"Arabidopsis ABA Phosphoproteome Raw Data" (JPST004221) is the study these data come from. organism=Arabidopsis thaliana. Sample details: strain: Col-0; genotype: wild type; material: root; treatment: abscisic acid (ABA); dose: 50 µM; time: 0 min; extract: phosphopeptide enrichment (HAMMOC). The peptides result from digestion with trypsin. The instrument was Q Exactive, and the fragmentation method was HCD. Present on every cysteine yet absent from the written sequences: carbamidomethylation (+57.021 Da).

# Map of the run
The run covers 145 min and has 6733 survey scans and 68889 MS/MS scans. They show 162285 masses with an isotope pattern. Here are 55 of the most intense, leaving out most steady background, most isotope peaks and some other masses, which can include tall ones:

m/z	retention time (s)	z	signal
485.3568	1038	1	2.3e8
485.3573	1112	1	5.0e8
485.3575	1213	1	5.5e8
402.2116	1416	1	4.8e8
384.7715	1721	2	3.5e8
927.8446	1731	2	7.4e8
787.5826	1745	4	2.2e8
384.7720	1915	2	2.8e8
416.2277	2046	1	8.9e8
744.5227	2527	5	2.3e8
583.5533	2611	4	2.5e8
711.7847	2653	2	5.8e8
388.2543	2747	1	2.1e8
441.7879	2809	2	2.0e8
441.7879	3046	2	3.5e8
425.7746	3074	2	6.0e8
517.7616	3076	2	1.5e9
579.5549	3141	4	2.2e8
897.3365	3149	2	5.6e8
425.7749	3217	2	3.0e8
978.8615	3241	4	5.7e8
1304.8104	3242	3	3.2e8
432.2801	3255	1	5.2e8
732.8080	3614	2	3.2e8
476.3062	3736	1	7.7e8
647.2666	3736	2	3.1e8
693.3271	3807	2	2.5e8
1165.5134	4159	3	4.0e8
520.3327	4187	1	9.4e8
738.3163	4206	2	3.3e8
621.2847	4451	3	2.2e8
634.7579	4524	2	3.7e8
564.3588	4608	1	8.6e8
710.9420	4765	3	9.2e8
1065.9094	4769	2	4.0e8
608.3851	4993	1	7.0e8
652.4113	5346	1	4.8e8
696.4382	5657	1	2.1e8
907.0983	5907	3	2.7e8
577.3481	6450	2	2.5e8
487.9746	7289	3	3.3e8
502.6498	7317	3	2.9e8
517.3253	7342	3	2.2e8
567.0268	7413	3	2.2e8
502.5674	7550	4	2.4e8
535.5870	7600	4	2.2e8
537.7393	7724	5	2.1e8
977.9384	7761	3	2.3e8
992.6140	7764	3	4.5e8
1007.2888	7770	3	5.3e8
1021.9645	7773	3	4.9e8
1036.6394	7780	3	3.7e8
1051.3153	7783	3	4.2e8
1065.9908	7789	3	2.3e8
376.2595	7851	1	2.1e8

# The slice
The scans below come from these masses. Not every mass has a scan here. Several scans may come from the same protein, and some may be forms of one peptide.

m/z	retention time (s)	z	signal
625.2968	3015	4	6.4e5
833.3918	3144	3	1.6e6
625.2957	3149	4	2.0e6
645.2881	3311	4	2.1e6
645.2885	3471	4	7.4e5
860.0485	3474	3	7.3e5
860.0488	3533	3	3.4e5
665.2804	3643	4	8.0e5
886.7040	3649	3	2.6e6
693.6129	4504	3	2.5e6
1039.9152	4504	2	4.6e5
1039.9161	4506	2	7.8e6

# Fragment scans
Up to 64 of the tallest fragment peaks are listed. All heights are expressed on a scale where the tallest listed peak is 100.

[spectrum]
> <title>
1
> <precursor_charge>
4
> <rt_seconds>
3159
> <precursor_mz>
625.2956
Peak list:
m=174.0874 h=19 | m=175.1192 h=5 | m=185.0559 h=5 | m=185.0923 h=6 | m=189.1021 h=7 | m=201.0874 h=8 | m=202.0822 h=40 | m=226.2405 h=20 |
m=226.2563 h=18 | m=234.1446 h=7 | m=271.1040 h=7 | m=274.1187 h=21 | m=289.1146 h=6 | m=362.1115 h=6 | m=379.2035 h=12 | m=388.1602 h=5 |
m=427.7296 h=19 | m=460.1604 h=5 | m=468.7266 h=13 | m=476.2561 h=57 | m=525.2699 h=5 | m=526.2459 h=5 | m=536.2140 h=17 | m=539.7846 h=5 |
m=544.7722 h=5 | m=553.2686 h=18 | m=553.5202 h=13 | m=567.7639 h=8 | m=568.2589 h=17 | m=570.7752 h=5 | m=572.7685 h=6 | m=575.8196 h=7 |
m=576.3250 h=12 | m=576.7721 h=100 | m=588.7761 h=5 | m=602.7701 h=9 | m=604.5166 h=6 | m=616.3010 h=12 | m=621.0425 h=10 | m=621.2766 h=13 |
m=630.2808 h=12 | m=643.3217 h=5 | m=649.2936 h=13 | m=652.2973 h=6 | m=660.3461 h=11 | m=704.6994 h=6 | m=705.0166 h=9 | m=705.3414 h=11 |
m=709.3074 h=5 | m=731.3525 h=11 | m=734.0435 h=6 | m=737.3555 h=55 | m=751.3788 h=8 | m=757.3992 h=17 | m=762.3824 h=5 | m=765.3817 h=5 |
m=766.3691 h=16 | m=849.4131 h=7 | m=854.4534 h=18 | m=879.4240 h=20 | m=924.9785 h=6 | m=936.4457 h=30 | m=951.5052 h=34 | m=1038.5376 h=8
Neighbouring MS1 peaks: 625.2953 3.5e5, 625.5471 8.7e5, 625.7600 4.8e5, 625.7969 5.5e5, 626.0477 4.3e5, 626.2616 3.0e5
Proposed peptide: NSSPPS(+79.97)PLHPAASHSPPPPQPYR
Confidence in the match: probable
Not ruled out: NSS(+79.97)PPSPLHPAASHSPPPPQPYR (outside chance)
The site of the modification is ambiguous.
Peak annotations (top candidate):
y8 2+	476.2561
y20 3+	737.3555
b2	202.0822
y8	951.5052
y7 2+	427.7296
a2	174.0874
y7	854.4534
y20 4+	553.2686
y6	757.3992
y21 3+	766.3691
y20 4+ iso1	553.5202
b7-H3PO4	649.2936
y6 2+	379.2035
y5	660.3461
prec-NH3 4+	621.0425
y9	1038.5376
y14 2+	751.3788
b3-H2O	271.1040
internal PPS(+79.97)	362.1115
b3	289.1146
internal SP	185.0923
y17 2+	924.9785
b2-NH3	185.0559
internal PPS(+79.97)PLH	709.3074
y5-NH3	643.3217
y1	175.1192
b8-H3PO4	762.3824

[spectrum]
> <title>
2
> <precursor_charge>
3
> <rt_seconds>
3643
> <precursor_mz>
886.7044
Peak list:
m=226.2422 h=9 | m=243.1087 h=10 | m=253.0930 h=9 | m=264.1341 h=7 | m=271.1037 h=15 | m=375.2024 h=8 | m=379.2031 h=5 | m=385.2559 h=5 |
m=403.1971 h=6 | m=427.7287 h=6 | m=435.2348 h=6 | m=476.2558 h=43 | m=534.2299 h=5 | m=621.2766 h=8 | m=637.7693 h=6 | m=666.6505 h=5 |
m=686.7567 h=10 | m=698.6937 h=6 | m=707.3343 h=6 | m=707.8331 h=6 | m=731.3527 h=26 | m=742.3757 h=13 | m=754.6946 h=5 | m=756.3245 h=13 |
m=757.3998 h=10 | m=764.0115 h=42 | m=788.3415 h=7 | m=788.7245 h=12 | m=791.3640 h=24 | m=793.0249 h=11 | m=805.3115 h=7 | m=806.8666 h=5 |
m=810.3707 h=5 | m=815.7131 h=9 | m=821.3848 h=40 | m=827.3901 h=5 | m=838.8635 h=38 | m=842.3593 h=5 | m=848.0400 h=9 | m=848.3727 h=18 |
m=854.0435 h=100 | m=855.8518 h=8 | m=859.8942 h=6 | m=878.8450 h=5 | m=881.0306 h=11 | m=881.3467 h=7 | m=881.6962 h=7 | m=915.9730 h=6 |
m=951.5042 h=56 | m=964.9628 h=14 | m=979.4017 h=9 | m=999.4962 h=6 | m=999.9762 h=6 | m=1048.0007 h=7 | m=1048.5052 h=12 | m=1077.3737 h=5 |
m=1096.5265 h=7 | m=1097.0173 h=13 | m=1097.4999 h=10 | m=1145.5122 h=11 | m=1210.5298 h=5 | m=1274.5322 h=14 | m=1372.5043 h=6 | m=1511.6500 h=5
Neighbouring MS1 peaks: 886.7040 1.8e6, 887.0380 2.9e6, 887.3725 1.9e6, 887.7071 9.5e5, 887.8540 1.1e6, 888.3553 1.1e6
Proposed peptide: NSS(+79.97)PPS(+79.97)PLHPAAS(+79.97)HSPPPPQPYR
Confidence in the match: uncertain
Not ruled out: NSS(+79.97)PPS(+79.97)PLHPAASHS(+79.97)PPPPQPYR (outside chance); NS(+79.97)SPPS(+79.97)PLHPAAS(+79.97)HSPPPPQPYR (outside chance); NS(+79.97)SPPS(+79.97)PLHPAASHS(+79.97)PPPPQPYR (outside chance)
The site of the modification is ambiguous.
Peak annotations (top candidate):
prec-H3PO4 3+	854.0435
y8	951.5042
y8 2+	476.2558
y20 3+	764.0115
y14 2+	791.3640
b3-H3PO4	271.1037
y17 2+	964.9628
y14-H3PO4 2+	742.3757
y19-H3PO4 2+ iso1	1048.5052
y20 2+	1145.5122
prec-NH3 3+	881.0306
y6	757.3998
b9-H3PO4	979.4017
y20-H3PO4 2+	1096.5265
b15-H3PO4 2+	805.3115
y19-H3PO4 2+	1048.0007
y15 2+	859.8942
y17-H3PO4 2+	915.9730
y7 2+	427.7287
y3	435.2348
y6 2+	379.2031
b9	1077.3737

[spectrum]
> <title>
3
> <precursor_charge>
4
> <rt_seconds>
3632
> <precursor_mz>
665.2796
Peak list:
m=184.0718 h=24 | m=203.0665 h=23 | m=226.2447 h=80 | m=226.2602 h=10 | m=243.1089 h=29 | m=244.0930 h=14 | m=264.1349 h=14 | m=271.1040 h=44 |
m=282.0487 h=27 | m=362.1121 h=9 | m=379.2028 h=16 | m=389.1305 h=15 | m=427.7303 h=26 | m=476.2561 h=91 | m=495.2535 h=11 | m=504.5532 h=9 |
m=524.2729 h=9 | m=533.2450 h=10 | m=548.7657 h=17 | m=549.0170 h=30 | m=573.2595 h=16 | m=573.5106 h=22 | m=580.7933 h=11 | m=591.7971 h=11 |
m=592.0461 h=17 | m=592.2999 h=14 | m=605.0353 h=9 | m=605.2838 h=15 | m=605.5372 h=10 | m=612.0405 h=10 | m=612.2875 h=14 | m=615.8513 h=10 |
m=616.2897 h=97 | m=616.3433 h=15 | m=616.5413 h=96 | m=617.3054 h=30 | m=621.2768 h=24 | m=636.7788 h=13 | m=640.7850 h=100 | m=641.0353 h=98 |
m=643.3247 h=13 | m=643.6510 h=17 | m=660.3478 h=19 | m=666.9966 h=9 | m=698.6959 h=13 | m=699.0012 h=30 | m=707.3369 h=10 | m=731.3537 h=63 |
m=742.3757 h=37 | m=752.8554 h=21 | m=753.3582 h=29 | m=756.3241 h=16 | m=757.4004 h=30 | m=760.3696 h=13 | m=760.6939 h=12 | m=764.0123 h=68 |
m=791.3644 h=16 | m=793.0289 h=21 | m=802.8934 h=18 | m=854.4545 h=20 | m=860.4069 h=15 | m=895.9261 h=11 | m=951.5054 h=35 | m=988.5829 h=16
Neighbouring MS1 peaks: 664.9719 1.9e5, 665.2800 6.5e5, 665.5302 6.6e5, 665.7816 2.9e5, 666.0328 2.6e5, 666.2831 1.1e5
Proposed peptide: NS(+79.97)SPPS(+79.97)PLHPAASHS(+79.97)PPPPQPYR
Confidence in the match: outside chance
Not ruled out: NSS(+79.97)PPS(+79.97)PLHPAASHS(+79.97)PPPPQPYR (outside chance); NS(+79.97)SPPS(+79.97)PLHPAAS(+79.97)HSPPPPQPYR (outside chance); NSS(+79.97)PPS(+79.97)PLHPAAS(+79.97)HSPPPPQPYR (outside chance)
The site of the modification is ambiguous.
Peak annotations (top candidate):
prec-H3PO4 4+	640.7850
prec-H3PO4 4+ iso1	641.0353
y8 2+	476.2561
y20 3+	764.0123
b3-H3PO4	271.1040
y14-H3PO4 2+	742.3757
y8	951.5054
y6	757.4004
b2	282.0487
y7 2+	427.7303
b2-H3PO4	184.0718
y20 4+ iso1	573.5106
y21 3+	793.0289
y7	854.4545
y5	660.3478
y17 3+	643.6510
y20 4+	573.2595
y6 2+	379.2028
y14 2+	791.3644
y5-NH3	643.3247
internal PPS(+79.97)	362.1121

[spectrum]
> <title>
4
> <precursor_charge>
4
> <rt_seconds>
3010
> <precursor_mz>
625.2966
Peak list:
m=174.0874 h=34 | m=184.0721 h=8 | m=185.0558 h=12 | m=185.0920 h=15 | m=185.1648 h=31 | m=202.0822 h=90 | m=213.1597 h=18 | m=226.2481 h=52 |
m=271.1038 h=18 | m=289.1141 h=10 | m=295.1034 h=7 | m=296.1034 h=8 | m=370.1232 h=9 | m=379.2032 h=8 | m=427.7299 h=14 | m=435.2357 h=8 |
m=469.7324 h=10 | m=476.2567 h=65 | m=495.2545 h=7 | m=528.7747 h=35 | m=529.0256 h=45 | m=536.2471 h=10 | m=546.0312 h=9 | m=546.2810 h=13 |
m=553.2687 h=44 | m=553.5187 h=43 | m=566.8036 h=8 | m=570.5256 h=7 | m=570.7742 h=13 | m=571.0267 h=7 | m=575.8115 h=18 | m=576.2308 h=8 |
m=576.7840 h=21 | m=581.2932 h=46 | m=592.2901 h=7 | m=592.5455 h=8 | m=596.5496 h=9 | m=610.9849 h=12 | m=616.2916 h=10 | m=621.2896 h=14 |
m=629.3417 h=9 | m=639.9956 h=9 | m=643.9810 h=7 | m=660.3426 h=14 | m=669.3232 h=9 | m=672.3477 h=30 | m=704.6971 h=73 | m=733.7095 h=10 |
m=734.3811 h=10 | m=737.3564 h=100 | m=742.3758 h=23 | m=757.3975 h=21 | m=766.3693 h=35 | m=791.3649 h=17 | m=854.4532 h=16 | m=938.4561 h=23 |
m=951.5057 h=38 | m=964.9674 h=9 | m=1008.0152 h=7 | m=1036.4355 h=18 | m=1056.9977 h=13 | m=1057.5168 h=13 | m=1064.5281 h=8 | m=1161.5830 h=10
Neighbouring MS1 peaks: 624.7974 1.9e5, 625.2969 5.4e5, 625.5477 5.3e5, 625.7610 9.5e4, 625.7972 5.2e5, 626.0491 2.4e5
The same precursor as scan 1, but 2 min earlier. A modification may sit on another residue here, which would move the fragments between the two sites. Recurring here: that scan's y6 2+, y7, y7 2+, y8, y8 2+, y20 3+, y20 4+ and y21 3+.
Proposed peptide: NSSPPSPLHPAASHS(+79.97)PPPPQPYR
Confidence in the match: uncertain
Not ruled out: NSSPPSPLHPAAS(+79.97)HSPPPPQPYR (outside chance)
The site of the modification is ambiguous.
Peak annotations (top candidate):
y20 3+	737.3564
b2	202.0822
y8 2+	476.2567
y20 4+	553.2687
y20 4+ iso1	553.5187
y8	951.5057
y21 3+	766.3693
a2	174.0874
y14-H3PO4 2+	742.3758
y6	757.3975
b3-H2O	271.1038
y14 2+	791.3649
y7	854.4532
internal SP	185.0920
y7 2+	427.7299
y5	660.3426
y19 2+	1056.9977
b2-NH3	185.0558
b3	289.1141
internal PPSPLH	629.3417
y17 2+	964.9674
b2-H2O	184.0721
y3	435.2357
y6 2+	379.2032
y19-H3PO4 2+	1008.0152

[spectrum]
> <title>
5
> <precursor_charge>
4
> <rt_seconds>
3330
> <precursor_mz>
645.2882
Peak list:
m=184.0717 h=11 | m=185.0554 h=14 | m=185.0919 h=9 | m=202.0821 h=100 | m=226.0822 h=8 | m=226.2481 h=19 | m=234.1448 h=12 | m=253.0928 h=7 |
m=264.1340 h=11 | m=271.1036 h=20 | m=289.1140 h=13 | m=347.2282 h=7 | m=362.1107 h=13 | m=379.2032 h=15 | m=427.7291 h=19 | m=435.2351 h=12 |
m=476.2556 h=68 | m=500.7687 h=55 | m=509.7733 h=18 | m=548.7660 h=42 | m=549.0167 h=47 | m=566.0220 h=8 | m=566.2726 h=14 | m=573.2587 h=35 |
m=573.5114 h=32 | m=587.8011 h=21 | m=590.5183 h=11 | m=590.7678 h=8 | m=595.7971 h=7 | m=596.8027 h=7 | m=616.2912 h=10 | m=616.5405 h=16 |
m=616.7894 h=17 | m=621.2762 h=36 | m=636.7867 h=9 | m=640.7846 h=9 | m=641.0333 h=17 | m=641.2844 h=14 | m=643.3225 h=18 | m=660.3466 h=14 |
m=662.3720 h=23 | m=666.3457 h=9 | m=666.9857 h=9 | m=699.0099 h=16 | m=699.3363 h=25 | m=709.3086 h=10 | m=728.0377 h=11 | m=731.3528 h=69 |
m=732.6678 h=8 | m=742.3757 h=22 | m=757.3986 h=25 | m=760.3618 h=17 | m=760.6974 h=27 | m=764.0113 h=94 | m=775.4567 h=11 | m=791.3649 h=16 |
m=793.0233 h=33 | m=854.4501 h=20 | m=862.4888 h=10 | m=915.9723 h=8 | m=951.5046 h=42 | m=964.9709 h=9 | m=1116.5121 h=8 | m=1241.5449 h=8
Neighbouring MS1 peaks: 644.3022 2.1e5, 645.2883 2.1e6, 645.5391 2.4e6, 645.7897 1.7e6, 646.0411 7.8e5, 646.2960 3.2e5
Against scan 1, the neutral mass is about 79.97 Da heavier. Shared peaks include scan 1's b3, y5, y6, y6 2+, y7, y7 2+, y8 and y8 2+. Shifted by that mass, divided by the ion's charge: that scan's y14 2+ to 791.3649, y20 3+ to 764.0113, y20 4+ to 573.2587, y21 3+ to 793.0233.
Proposed peptide: NSSPPS(+79.97)PLHPAASHS(+79.97)PPPPQPYR
Confidence in the match: uncertain
Not ruled out: NSSPPS(+79.97)PLHPAAS(+79.97)HSPPPPQPYR (outside chance); NSS(+79.97)PPSPLHPAASHS(+79.97)PPPPQPYR (outside chance)
The site of the modification is ambiguous.
Peak annotations (top candidate):
b2	202.0821
y20 3+	764.0113
y8 2+	476.2556
y8	951.5046
y20 4+	573.2587
y21 3+	793.0233
y20 4+ iso1	573.5114
y6	757.3986
y14-H3PO4 2+	742.3757
y7	854.4501
b3-H2O	271.1036
y7 2+	427.7291
y5-NH3	643.3225
prec-NH3 4+	641.0333
y14 2+	791.3649
y6 2+	379.2032
b2-NH3	185.0554
prec-NH3 4+ iso1	641.2844
y5	660.3466
internal PPS(+79.97)	362.1107
b3	289.1140
y3	435.2351
b2-H2O	184.0717
internal PPS(+79.97)PLH	709.3086
prec-H2O 4+	640.7846
internal SP	185.0919
y17-H3PO4 2+	915.9723

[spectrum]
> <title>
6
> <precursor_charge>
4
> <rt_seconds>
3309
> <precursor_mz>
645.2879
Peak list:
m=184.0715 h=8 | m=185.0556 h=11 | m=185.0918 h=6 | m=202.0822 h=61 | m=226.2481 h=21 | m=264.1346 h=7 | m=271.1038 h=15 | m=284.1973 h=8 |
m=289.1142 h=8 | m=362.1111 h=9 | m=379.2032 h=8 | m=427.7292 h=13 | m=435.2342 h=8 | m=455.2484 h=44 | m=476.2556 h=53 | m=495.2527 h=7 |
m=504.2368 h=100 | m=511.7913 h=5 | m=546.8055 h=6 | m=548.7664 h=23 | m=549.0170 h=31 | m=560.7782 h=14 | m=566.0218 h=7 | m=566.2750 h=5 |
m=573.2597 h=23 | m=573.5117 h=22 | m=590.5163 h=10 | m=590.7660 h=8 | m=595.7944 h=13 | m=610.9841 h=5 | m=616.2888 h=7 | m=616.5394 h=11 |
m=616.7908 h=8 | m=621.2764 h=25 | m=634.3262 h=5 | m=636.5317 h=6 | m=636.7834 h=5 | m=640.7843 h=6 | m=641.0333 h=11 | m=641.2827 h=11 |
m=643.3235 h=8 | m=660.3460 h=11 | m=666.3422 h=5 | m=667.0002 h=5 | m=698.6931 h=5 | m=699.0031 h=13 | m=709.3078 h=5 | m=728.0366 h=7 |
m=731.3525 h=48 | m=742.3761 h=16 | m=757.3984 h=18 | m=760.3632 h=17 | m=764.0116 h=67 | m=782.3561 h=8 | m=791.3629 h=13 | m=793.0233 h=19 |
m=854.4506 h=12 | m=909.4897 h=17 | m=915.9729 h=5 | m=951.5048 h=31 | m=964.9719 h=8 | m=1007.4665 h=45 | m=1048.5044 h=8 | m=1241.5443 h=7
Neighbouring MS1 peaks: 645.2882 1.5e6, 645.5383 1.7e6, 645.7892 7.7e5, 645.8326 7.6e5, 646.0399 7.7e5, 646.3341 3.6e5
Proposed peptide: NSSPPS(+79.97)PLHPAASHS(+79.97)PPPPQPYR
Confidence in the match: uncertain
Not ruled out: NSSPPS(+79.97)PLHPAAS(+79.97)HSPPPPQPYR (outside chance); NSS(+79.97)PPSPLHPAASHS(+79.97)PPPPQPYR (outside chance)
The site of the modification is ambiguous.
Peak annotations (top candidate):
y20 3+	764.0116
b2	202.0822
y8 2+	476.2556
y8	951.5048
y20 4+	573.2597
y20 4+ iso1	573.5117
y21 3+	793.0233
y6	757.3984
y14-H3PO4 2+	742.3761
b3-H2O	271.1038
y7 2+	427.7292
y14 2+	791.3629
y7	854.4506
y5	660.3460
prec-NH3 4+ iso1	641.2827
prec-NH3 4+	641.0333
b2-NH3	185.0556
internal PPS(+79.97)	362.1111
b3	289.1142
y3	435.2342
y5-NH3	643.3235
y6 2+	379.2032
b2-H2O	184.0715
y14-H2O 2+	782.3561
prec-H2O 4+	640.7843
internal PPS(+79.97)PLH	709.3078
y17-H3PO4 2+	915.9729

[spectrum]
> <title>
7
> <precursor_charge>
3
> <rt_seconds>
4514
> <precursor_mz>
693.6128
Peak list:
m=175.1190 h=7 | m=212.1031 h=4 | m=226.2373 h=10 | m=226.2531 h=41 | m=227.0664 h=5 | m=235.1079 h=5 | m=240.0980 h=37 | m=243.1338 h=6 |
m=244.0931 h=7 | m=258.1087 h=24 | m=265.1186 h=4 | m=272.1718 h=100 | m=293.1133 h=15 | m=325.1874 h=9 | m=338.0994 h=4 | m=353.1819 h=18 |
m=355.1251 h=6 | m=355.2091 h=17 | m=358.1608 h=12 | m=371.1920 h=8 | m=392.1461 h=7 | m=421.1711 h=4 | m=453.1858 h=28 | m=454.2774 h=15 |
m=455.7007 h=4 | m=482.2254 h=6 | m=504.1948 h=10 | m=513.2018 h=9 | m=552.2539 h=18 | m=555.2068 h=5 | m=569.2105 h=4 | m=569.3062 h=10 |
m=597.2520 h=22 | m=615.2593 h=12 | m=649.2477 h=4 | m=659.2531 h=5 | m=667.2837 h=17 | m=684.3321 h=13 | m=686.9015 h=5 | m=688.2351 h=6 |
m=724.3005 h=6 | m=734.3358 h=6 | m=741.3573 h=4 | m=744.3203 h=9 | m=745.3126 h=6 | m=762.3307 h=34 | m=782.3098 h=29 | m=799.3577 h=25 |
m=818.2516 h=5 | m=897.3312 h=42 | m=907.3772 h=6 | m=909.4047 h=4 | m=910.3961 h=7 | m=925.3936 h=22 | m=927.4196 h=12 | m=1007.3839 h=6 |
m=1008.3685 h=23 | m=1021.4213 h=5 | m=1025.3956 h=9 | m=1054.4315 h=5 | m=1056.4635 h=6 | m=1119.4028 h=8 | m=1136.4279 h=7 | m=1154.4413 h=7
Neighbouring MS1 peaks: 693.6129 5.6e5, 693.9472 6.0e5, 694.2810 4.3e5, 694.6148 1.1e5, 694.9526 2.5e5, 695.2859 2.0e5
Proposed peptide: EQIEDFYEQDDDVT(+79.97)PR
Confidence in the match: secure
Not ruled out: none close
Peak annotations:
y2	272.1718
y7	897.3312
b2-H2O	240.0980
b6	762.3307
y6	782.3098
y3	453.1858
y7-H3PO4	799.3577
b2	258.1087
y8-NH3	1008.3685
b7	925.3936
b5-H2O	597.2520
y4	552.2539
b3-H2O	353.1819
y3-H3PO4	355.2091
y5	667.2837
y4-H3PO4	454.2774
internal YE	293.1133
y6-H3PO4	684.3321
y8-H3PO4	927.4196
internal IED	358.1608
b5	615.2593
y8-H2O 2+	504.1948
y5-H3PO4	569.3062
b6-H2O	744.3203
y8	1025.3956
y8 2+	513.2018
b3	371.1920
y9-H2O	1136.4279
internal QD	244.0931
y9	1154.4413
internal EDF	392.1461
y1	175.1190
b4-H2O	482.2254
b7-H2O	907.3772
a6	734.3358
internal IE	243.1338
b6-NH3	745.3126
y9-H3PO4	1056.4635
y8-H2O	1007.3839
y10 2+	659.2531
internal EDFY	555.2068
b8	1054.4315
internal YEQ	421.1711
y9-NH3 2+	569.2105
internal YE-CO	265.1186

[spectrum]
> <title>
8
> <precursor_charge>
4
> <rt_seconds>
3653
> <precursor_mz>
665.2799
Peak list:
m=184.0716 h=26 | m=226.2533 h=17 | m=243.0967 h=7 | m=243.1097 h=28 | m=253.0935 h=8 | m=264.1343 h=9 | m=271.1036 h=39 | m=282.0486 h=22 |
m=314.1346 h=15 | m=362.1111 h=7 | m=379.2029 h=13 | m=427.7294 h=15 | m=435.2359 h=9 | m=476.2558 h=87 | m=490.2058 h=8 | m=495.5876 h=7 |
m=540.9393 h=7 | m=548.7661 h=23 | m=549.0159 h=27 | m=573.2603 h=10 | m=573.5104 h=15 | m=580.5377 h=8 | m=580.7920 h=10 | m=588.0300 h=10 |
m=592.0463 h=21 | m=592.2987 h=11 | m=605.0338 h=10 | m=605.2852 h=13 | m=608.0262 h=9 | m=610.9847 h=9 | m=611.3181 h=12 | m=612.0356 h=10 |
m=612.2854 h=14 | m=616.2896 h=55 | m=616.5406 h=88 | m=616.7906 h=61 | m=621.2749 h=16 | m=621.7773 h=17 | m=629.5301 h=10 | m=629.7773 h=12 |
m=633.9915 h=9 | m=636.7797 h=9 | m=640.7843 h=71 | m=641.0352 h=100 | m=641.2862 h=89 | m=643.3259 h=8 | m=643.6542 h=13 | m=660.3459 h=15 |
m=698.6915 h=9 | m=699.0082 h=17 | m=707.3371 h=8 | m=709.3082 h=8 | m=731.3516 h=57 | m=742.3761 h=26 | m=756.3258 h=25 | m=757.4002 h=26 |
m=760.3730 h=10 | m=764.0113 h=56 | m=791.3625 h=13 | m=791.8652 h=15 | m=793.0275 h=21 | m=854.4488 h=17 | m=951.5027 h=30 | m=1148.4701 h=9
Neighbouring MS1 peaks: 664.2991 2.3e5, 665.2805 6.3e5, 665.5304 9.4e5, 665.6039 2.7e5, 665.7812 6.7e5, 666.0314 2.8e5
Proposed peptide: NS(+79.97)SPPS(+79.97)PLHPAASHS(+79.97)PPPPQPYR
Confidence in the match: outside chance
Not ruled out: NS(+79.97)SPPS(+79.97)PLHPAAS(+79.97)HSPPPPQPYR (outside chance); NSS(+79.97)PPS(+79.97)PLHPAASHS(+79.97)PPPPQPYR (outside chance); NSS(+79.97)PPS(+79.97)PLHPAAS(+79.97)HSPPPPQPYR (outside chance)
The site of the modification is ambiguous.
Peak annotations (top candidate):
prec-H3PO4 4+ iso1	641.0352
prec-H3PO4 4+ iso2	641.2862
y8 2+	476.2558
prec-H3PO4 4+	640.7843
y20 3+	764.0113
b3-H3PO4	271.1036
y8	951.5027
y14-H3PO4 2+	742.3761
b2-H3PO4	184.0716
y6	757.4002
b2	282.0486
y21 3+	793.0275
y7	854.4488
y5	660.3459
y7 2+	427.7294
y14 2+ iso1	791.8652
y20 4+ iso1	573.5104
y6 2+	379.2029
y14 2+	791.3625
y20 4+	573.2603
y3	435.2359
y5-NH3	643.3259
b9-H3PO4 2+	490.2058
internal PPS(+79.97)PLH	709.3082
internal PPS(+79.97)	362.1111

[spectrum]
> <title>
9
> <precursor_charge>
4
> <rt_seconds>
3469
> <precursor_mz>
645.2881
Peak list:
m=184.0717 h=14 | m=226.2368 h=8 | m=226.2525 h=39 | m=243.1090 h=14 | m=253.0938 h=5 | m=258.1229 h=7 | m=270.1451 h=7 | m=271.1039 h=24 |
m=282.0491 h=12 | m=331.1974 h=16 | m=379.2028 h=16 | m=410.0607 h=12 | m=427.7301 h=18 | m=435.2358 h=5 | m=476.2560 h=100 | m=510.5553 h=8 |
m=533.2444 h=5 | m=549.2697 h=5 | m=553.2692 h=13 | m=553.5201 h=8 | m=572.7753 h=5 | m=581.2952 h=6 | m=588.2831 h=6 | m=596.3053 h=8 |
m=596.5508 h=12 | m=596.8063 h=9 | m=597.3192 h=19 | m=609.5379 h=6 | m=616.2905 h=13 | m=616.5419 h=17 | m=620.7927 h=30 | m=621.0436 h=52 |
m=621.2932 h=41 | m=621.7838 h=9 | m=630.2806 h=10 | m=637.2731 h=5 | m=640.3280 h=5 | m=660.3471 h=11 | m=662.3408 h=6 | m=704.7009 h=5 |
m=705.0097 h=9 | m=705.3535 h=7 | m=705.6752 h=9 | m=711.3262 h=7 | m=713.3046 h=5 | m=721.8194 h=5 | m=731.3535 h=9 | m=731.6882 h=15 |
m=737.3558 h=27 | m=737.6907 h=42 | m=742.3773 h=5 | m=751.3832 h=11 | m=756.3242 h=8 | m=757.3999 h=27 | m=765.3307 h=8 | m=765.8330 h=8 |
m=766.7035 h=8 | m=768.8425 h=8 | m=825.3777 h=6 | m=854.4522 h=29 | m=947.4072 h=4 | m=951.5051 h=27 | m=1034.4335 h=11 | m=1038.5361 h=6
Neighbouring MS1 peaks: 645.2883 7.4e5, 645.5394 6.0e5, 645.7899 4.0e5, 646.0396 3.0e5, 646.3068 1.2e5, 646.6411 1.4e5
Proposed peptide: NS(+79.97)SPPS(+79.97)PLHPAASHSPPPPQPYR
Confidence in the match: uncertain
Not ruled out: NSS(+79.97)PPS(+79.97)PLHPAASHSPPPPQPYR (outside chance); NS(+79.97)SPPSPLHPAAS(+79.97)HSPPPPQPYR (outside chance); NSS(+79.97)PPSPLHPAAS(+79.97)HSPPPPQPYR (outside chance)
The site of the modification is ambiguous.
Peak annotations (top candidate):
y8 2+	476.2560
prec-H3PO4 4+ iso1	621.0436
y20 3+ iso1	737.6907
prec-H3PO4 4+ iso2	621.2932
prec-H3PO4 4+	620.7927
y7	854.4522
y20 3+	737.3558
y6	757.3999
y8	951.5051
b3-H3PO4	271.1039
y7 2+	427.7301
y6 2+	379.2028
b2-H3PO4	184.0717
y20 4+	553.2692
b2	282.0491
y5	660.3471
y14 2+	751.3832
y19 3+	705.0097
b15-H3PO4 2+ iso1	765.8330
y20 4+ iso1	553.5201
b15-H3PO4 2+	765.3307
y9	1038.5361
y3	435.2358
b14-H3PO4 2+	721.8194
y14-H2O 2+	742.3773

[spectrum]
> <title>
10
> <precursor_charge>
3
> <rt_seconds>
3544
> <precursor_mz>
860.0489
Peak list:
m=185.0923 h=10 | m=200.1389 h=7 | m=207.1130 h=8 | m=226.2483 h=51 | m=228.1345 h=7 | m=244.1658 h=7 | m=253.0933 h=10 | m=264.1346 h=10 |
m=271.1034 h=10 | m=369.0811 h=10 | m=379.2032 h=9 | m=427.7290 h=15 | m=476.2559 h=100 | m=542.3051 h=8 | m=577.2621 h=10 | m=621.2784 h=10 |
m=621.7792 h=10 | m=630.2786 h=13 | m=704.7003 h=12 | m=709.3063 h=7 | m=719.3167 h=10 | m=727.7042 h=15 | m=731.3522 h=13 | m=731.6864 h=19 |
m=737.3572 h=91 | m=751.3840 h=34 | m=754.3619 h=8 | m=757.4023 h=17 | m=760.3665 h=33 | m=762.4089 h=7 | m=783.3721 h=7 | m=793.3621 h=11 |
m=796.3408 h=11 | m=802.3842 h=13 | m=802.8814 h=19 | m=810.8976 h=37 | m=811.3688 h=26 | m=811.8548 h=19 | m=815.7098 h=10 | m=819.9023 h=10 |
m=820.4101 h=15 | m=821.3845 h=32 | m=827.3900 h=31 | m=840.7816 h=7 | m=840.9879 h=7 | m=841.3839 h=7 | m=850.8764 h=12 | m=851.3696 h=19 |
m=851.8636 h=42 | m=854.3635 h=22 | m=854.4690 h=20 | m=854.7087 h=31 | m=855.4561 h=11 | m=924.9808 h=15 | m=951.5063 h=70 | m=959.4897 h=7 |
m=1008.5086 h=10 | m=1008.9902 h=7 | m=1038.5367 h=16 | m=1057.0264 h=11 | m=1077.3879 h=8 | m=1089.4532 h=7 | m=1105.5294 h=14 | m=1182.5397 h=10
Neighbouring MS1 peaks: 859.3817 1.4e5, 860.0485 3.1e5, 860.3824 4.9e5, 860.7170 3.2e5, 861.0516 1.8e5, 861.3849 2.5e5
Against scan 1, this peptide measures about 79.97 Da heavier. Recurring here: that scan's y6 2+, y7 2+, y8, y8 2+, y9, y14 2+, y17 2+ and y20 3+. Shifted by that mass: that scan's b3 to 369.0811.
Proposed peptide: NSS(+79.97)PPS(+79.97)PLHPAASHSPPPPQPYR
Confidence in the match: favoured
Not ruled out: NS(+79.97)SPPS(+79.97)PLHPAASHSPPPPQPYR (outside chance)
The site of the modification is ambiguous.
Peak annotations (top candidate):
y8 2+	476.2559
y20 3+	737.3572
y8	951.5063
y15-H2O 2+	810.8976
y14 2+	751.3840
prec-H3PO4 3+	827.3900
prec-NH3 3+	854.3635
y6	757.4023
y9	1038.5367
y15 2+ iso1	820.4101
y7 2+	427.7290
y17 2+	924.9808
y20 2+	1105.5294
b3-H3PO4	271.1034
y15 2+	819.9023
b3	369.0811
y6 2+	379.2032
b9	1077.3879
y18-H3PO4 2+	959.4897
internal PPS(+79.97)PLH	709.3063

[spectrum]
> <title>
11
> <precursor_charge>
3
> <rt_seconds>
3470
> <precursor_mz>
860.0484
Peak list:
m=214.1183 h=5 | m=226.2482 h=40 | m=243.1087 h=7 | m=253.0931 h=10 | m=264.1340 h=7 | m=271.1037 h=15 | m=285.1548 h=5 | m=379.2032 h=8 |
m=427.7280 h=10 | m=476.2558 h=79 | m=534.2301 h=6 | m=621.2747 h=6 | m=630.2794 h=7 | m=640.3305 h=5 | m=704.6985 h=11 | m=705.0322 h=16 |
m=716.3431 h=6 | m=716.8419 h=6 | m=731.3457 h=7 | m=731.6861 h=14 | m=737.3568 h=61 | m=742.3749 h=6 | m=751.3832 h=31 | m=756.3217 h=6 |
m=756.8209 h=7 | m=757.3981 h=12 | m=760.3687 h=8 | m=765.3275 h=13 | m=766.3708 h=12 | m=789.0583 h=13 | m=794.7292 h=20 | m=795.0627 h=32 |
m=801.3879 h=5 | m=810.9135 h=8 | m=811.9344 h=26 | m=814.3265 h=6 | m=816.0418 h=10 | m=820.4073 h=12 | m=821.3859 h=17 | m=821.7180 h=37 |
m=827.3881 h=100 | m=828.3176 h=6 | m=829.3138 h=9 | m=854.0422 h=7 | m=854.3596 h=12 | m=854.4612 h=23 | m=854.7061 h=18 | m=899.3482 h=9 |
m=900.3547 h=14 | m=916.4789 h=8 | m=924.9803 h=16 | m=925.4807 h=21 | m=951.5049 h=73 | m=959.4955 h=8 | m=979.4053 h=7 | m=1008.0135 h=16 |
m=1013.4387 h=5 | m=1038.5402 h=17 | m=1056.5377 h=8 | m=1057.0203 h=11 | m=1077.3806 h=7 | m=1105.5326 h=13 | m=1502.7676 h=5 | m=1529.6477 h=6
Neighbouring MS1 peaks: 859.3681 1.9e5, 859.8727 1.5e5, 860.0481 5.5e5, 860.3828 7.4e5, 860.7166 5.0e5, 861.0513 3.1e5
Compared with scan 1, the neutral mass is about 79.97 Da heavier. Shared peaks include scan 1's y7, y7 2+, y8, y8 2+, y9, y14 2+, y17 2+ and y20 3+.
Proposed peptide: NSS(+79.97)PPS(+79.97)PLHPAASHSPPPPQPYR
Confidence in the match: favoured
Not ruled out: NS(+79.97)SPPS(+79.97)PLHPAASHSPPPPQPYR (outside chance)
The site of the modification is ambiguous.
Peak annotations (top candidate):
prec-H3PO4 3+	827.3881
y8 2+	476.2558
y8	951.5049
y20 3+	737.3568
y14 2+	751.3832
y7	854.4612
y17 2+ iso1	925.4807
y9	1038.5402
y19-H3PO4 2+	1008.0135
y17 2+	924.9803
b3-H3PO4	271.1037
y20 2+	1105.5326
b15-H3PO4 2+	765.3275
y6	757.3981
y7 2+	427.7280
y6 2+	379.2032
y20-H3PO4 2+	1056.5377
y15-H2O 2+	810.9135
y18-H3PO4 2+	959.4955
b9-H3PO4	979.4053
b9	1077.3806
prec-H2O 3+	854.0422
b15-H3PO4	1529.6477
b15 2+	814.3265
y14-H2O 2+	742.3749

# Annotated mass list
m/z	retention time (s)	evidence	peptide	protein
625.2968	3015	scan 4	NSSPPSPLHPAASHS(+79.97)PPPPQPYR (site uncertain)	Phospholipase-like protein (PEARLI 4) family protein (A0A1P8B5D8)
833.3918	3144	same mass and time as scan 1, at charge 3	NSSPPS(+79.97)PLHPAASHSPPPPQPYR (site uncertain)	Phospholipase-like protein (PEARLI 4) family protein (A0A1P8B5D8)
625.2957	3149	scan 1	NSSPPS(+79.97)PLHPAASHSPPPPQPYR (site uncertain)	Phospholipase-like protein (PEARLI 4) family protein (A0A1P8B5D8)
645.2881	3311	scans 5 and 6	NSSPPS(+79.97)PLHPAASHS(+79.97)PPPPQPYR (site uncertain)	Phospholipase-like protein (PEARLI 4) family protein (A0A1P8B5D8)
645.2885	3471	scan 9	NS(+79.97)SPPS(+79.97)PLHPAASHSPPPPQPYR (only a guess)	Phospholipase-like protein (PEARLI 4) family protein (A0A1P8B5D8), if the peptide is right
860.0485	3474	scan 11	NSS(+79.97)PPS(+79.97)PLHPAASHSPPPPQPYR (site uncertain)	Phospholipase-like protein (PEARLI 4) family protein (A0A1P8B5D8)
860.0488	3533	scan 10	NSS(+79.97)PPS(+79.97)PLHPAASHSPPPPQPYR (site uncertain)	Phospholipase-like protein (PEARLI 4) family protein (A0A1P8B5D8)
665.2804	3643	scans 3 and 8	NS(+79.97)SPPS(+79.97)PLHPAASHS(+79.97)PPPPQPYR (site uncertain)	Phospholipase-like protein (PEARLI 4) family protein (A0A1P8B5D8)
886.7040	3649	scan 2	NSS(+79.97)PPS(+79.97)PLHPAAS(+79.97)HSPPPPQPYR (site uncertain)	Phospholipase-like protein (PEARLI 4) family protein (A0A1P8B5D8)
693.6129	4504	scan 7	EQIEDFYEQDDDVT(+79.97)PR	Phospholipase-like protein (PEARLI 4) family protein (A0A1P8B5D8)
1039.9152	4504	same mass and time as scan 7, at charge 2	EQIEDFYEQDDDVT(+79.97)PR	Phospholipase-like protein (PEARLI 4) family protein (A0A1P8B5D8)
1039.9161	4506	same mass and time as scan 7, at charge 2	EQIEDFYEQDDDVT(+79.97)PR	Phospholipase-like protein (PEARLI 4) family protein (A0A1P8B5D8)

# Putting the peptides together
- Scans 1, 2, 3, 4, 5, 6, 7, 8, 10 and 11: 2 peptides of Phospholipase-like protein (PEARLI 4) family protein (At4g38550, A0A1P8B5D8). These scans cover residues 296-334 of its 649 residues. Scan 9 may belong here too.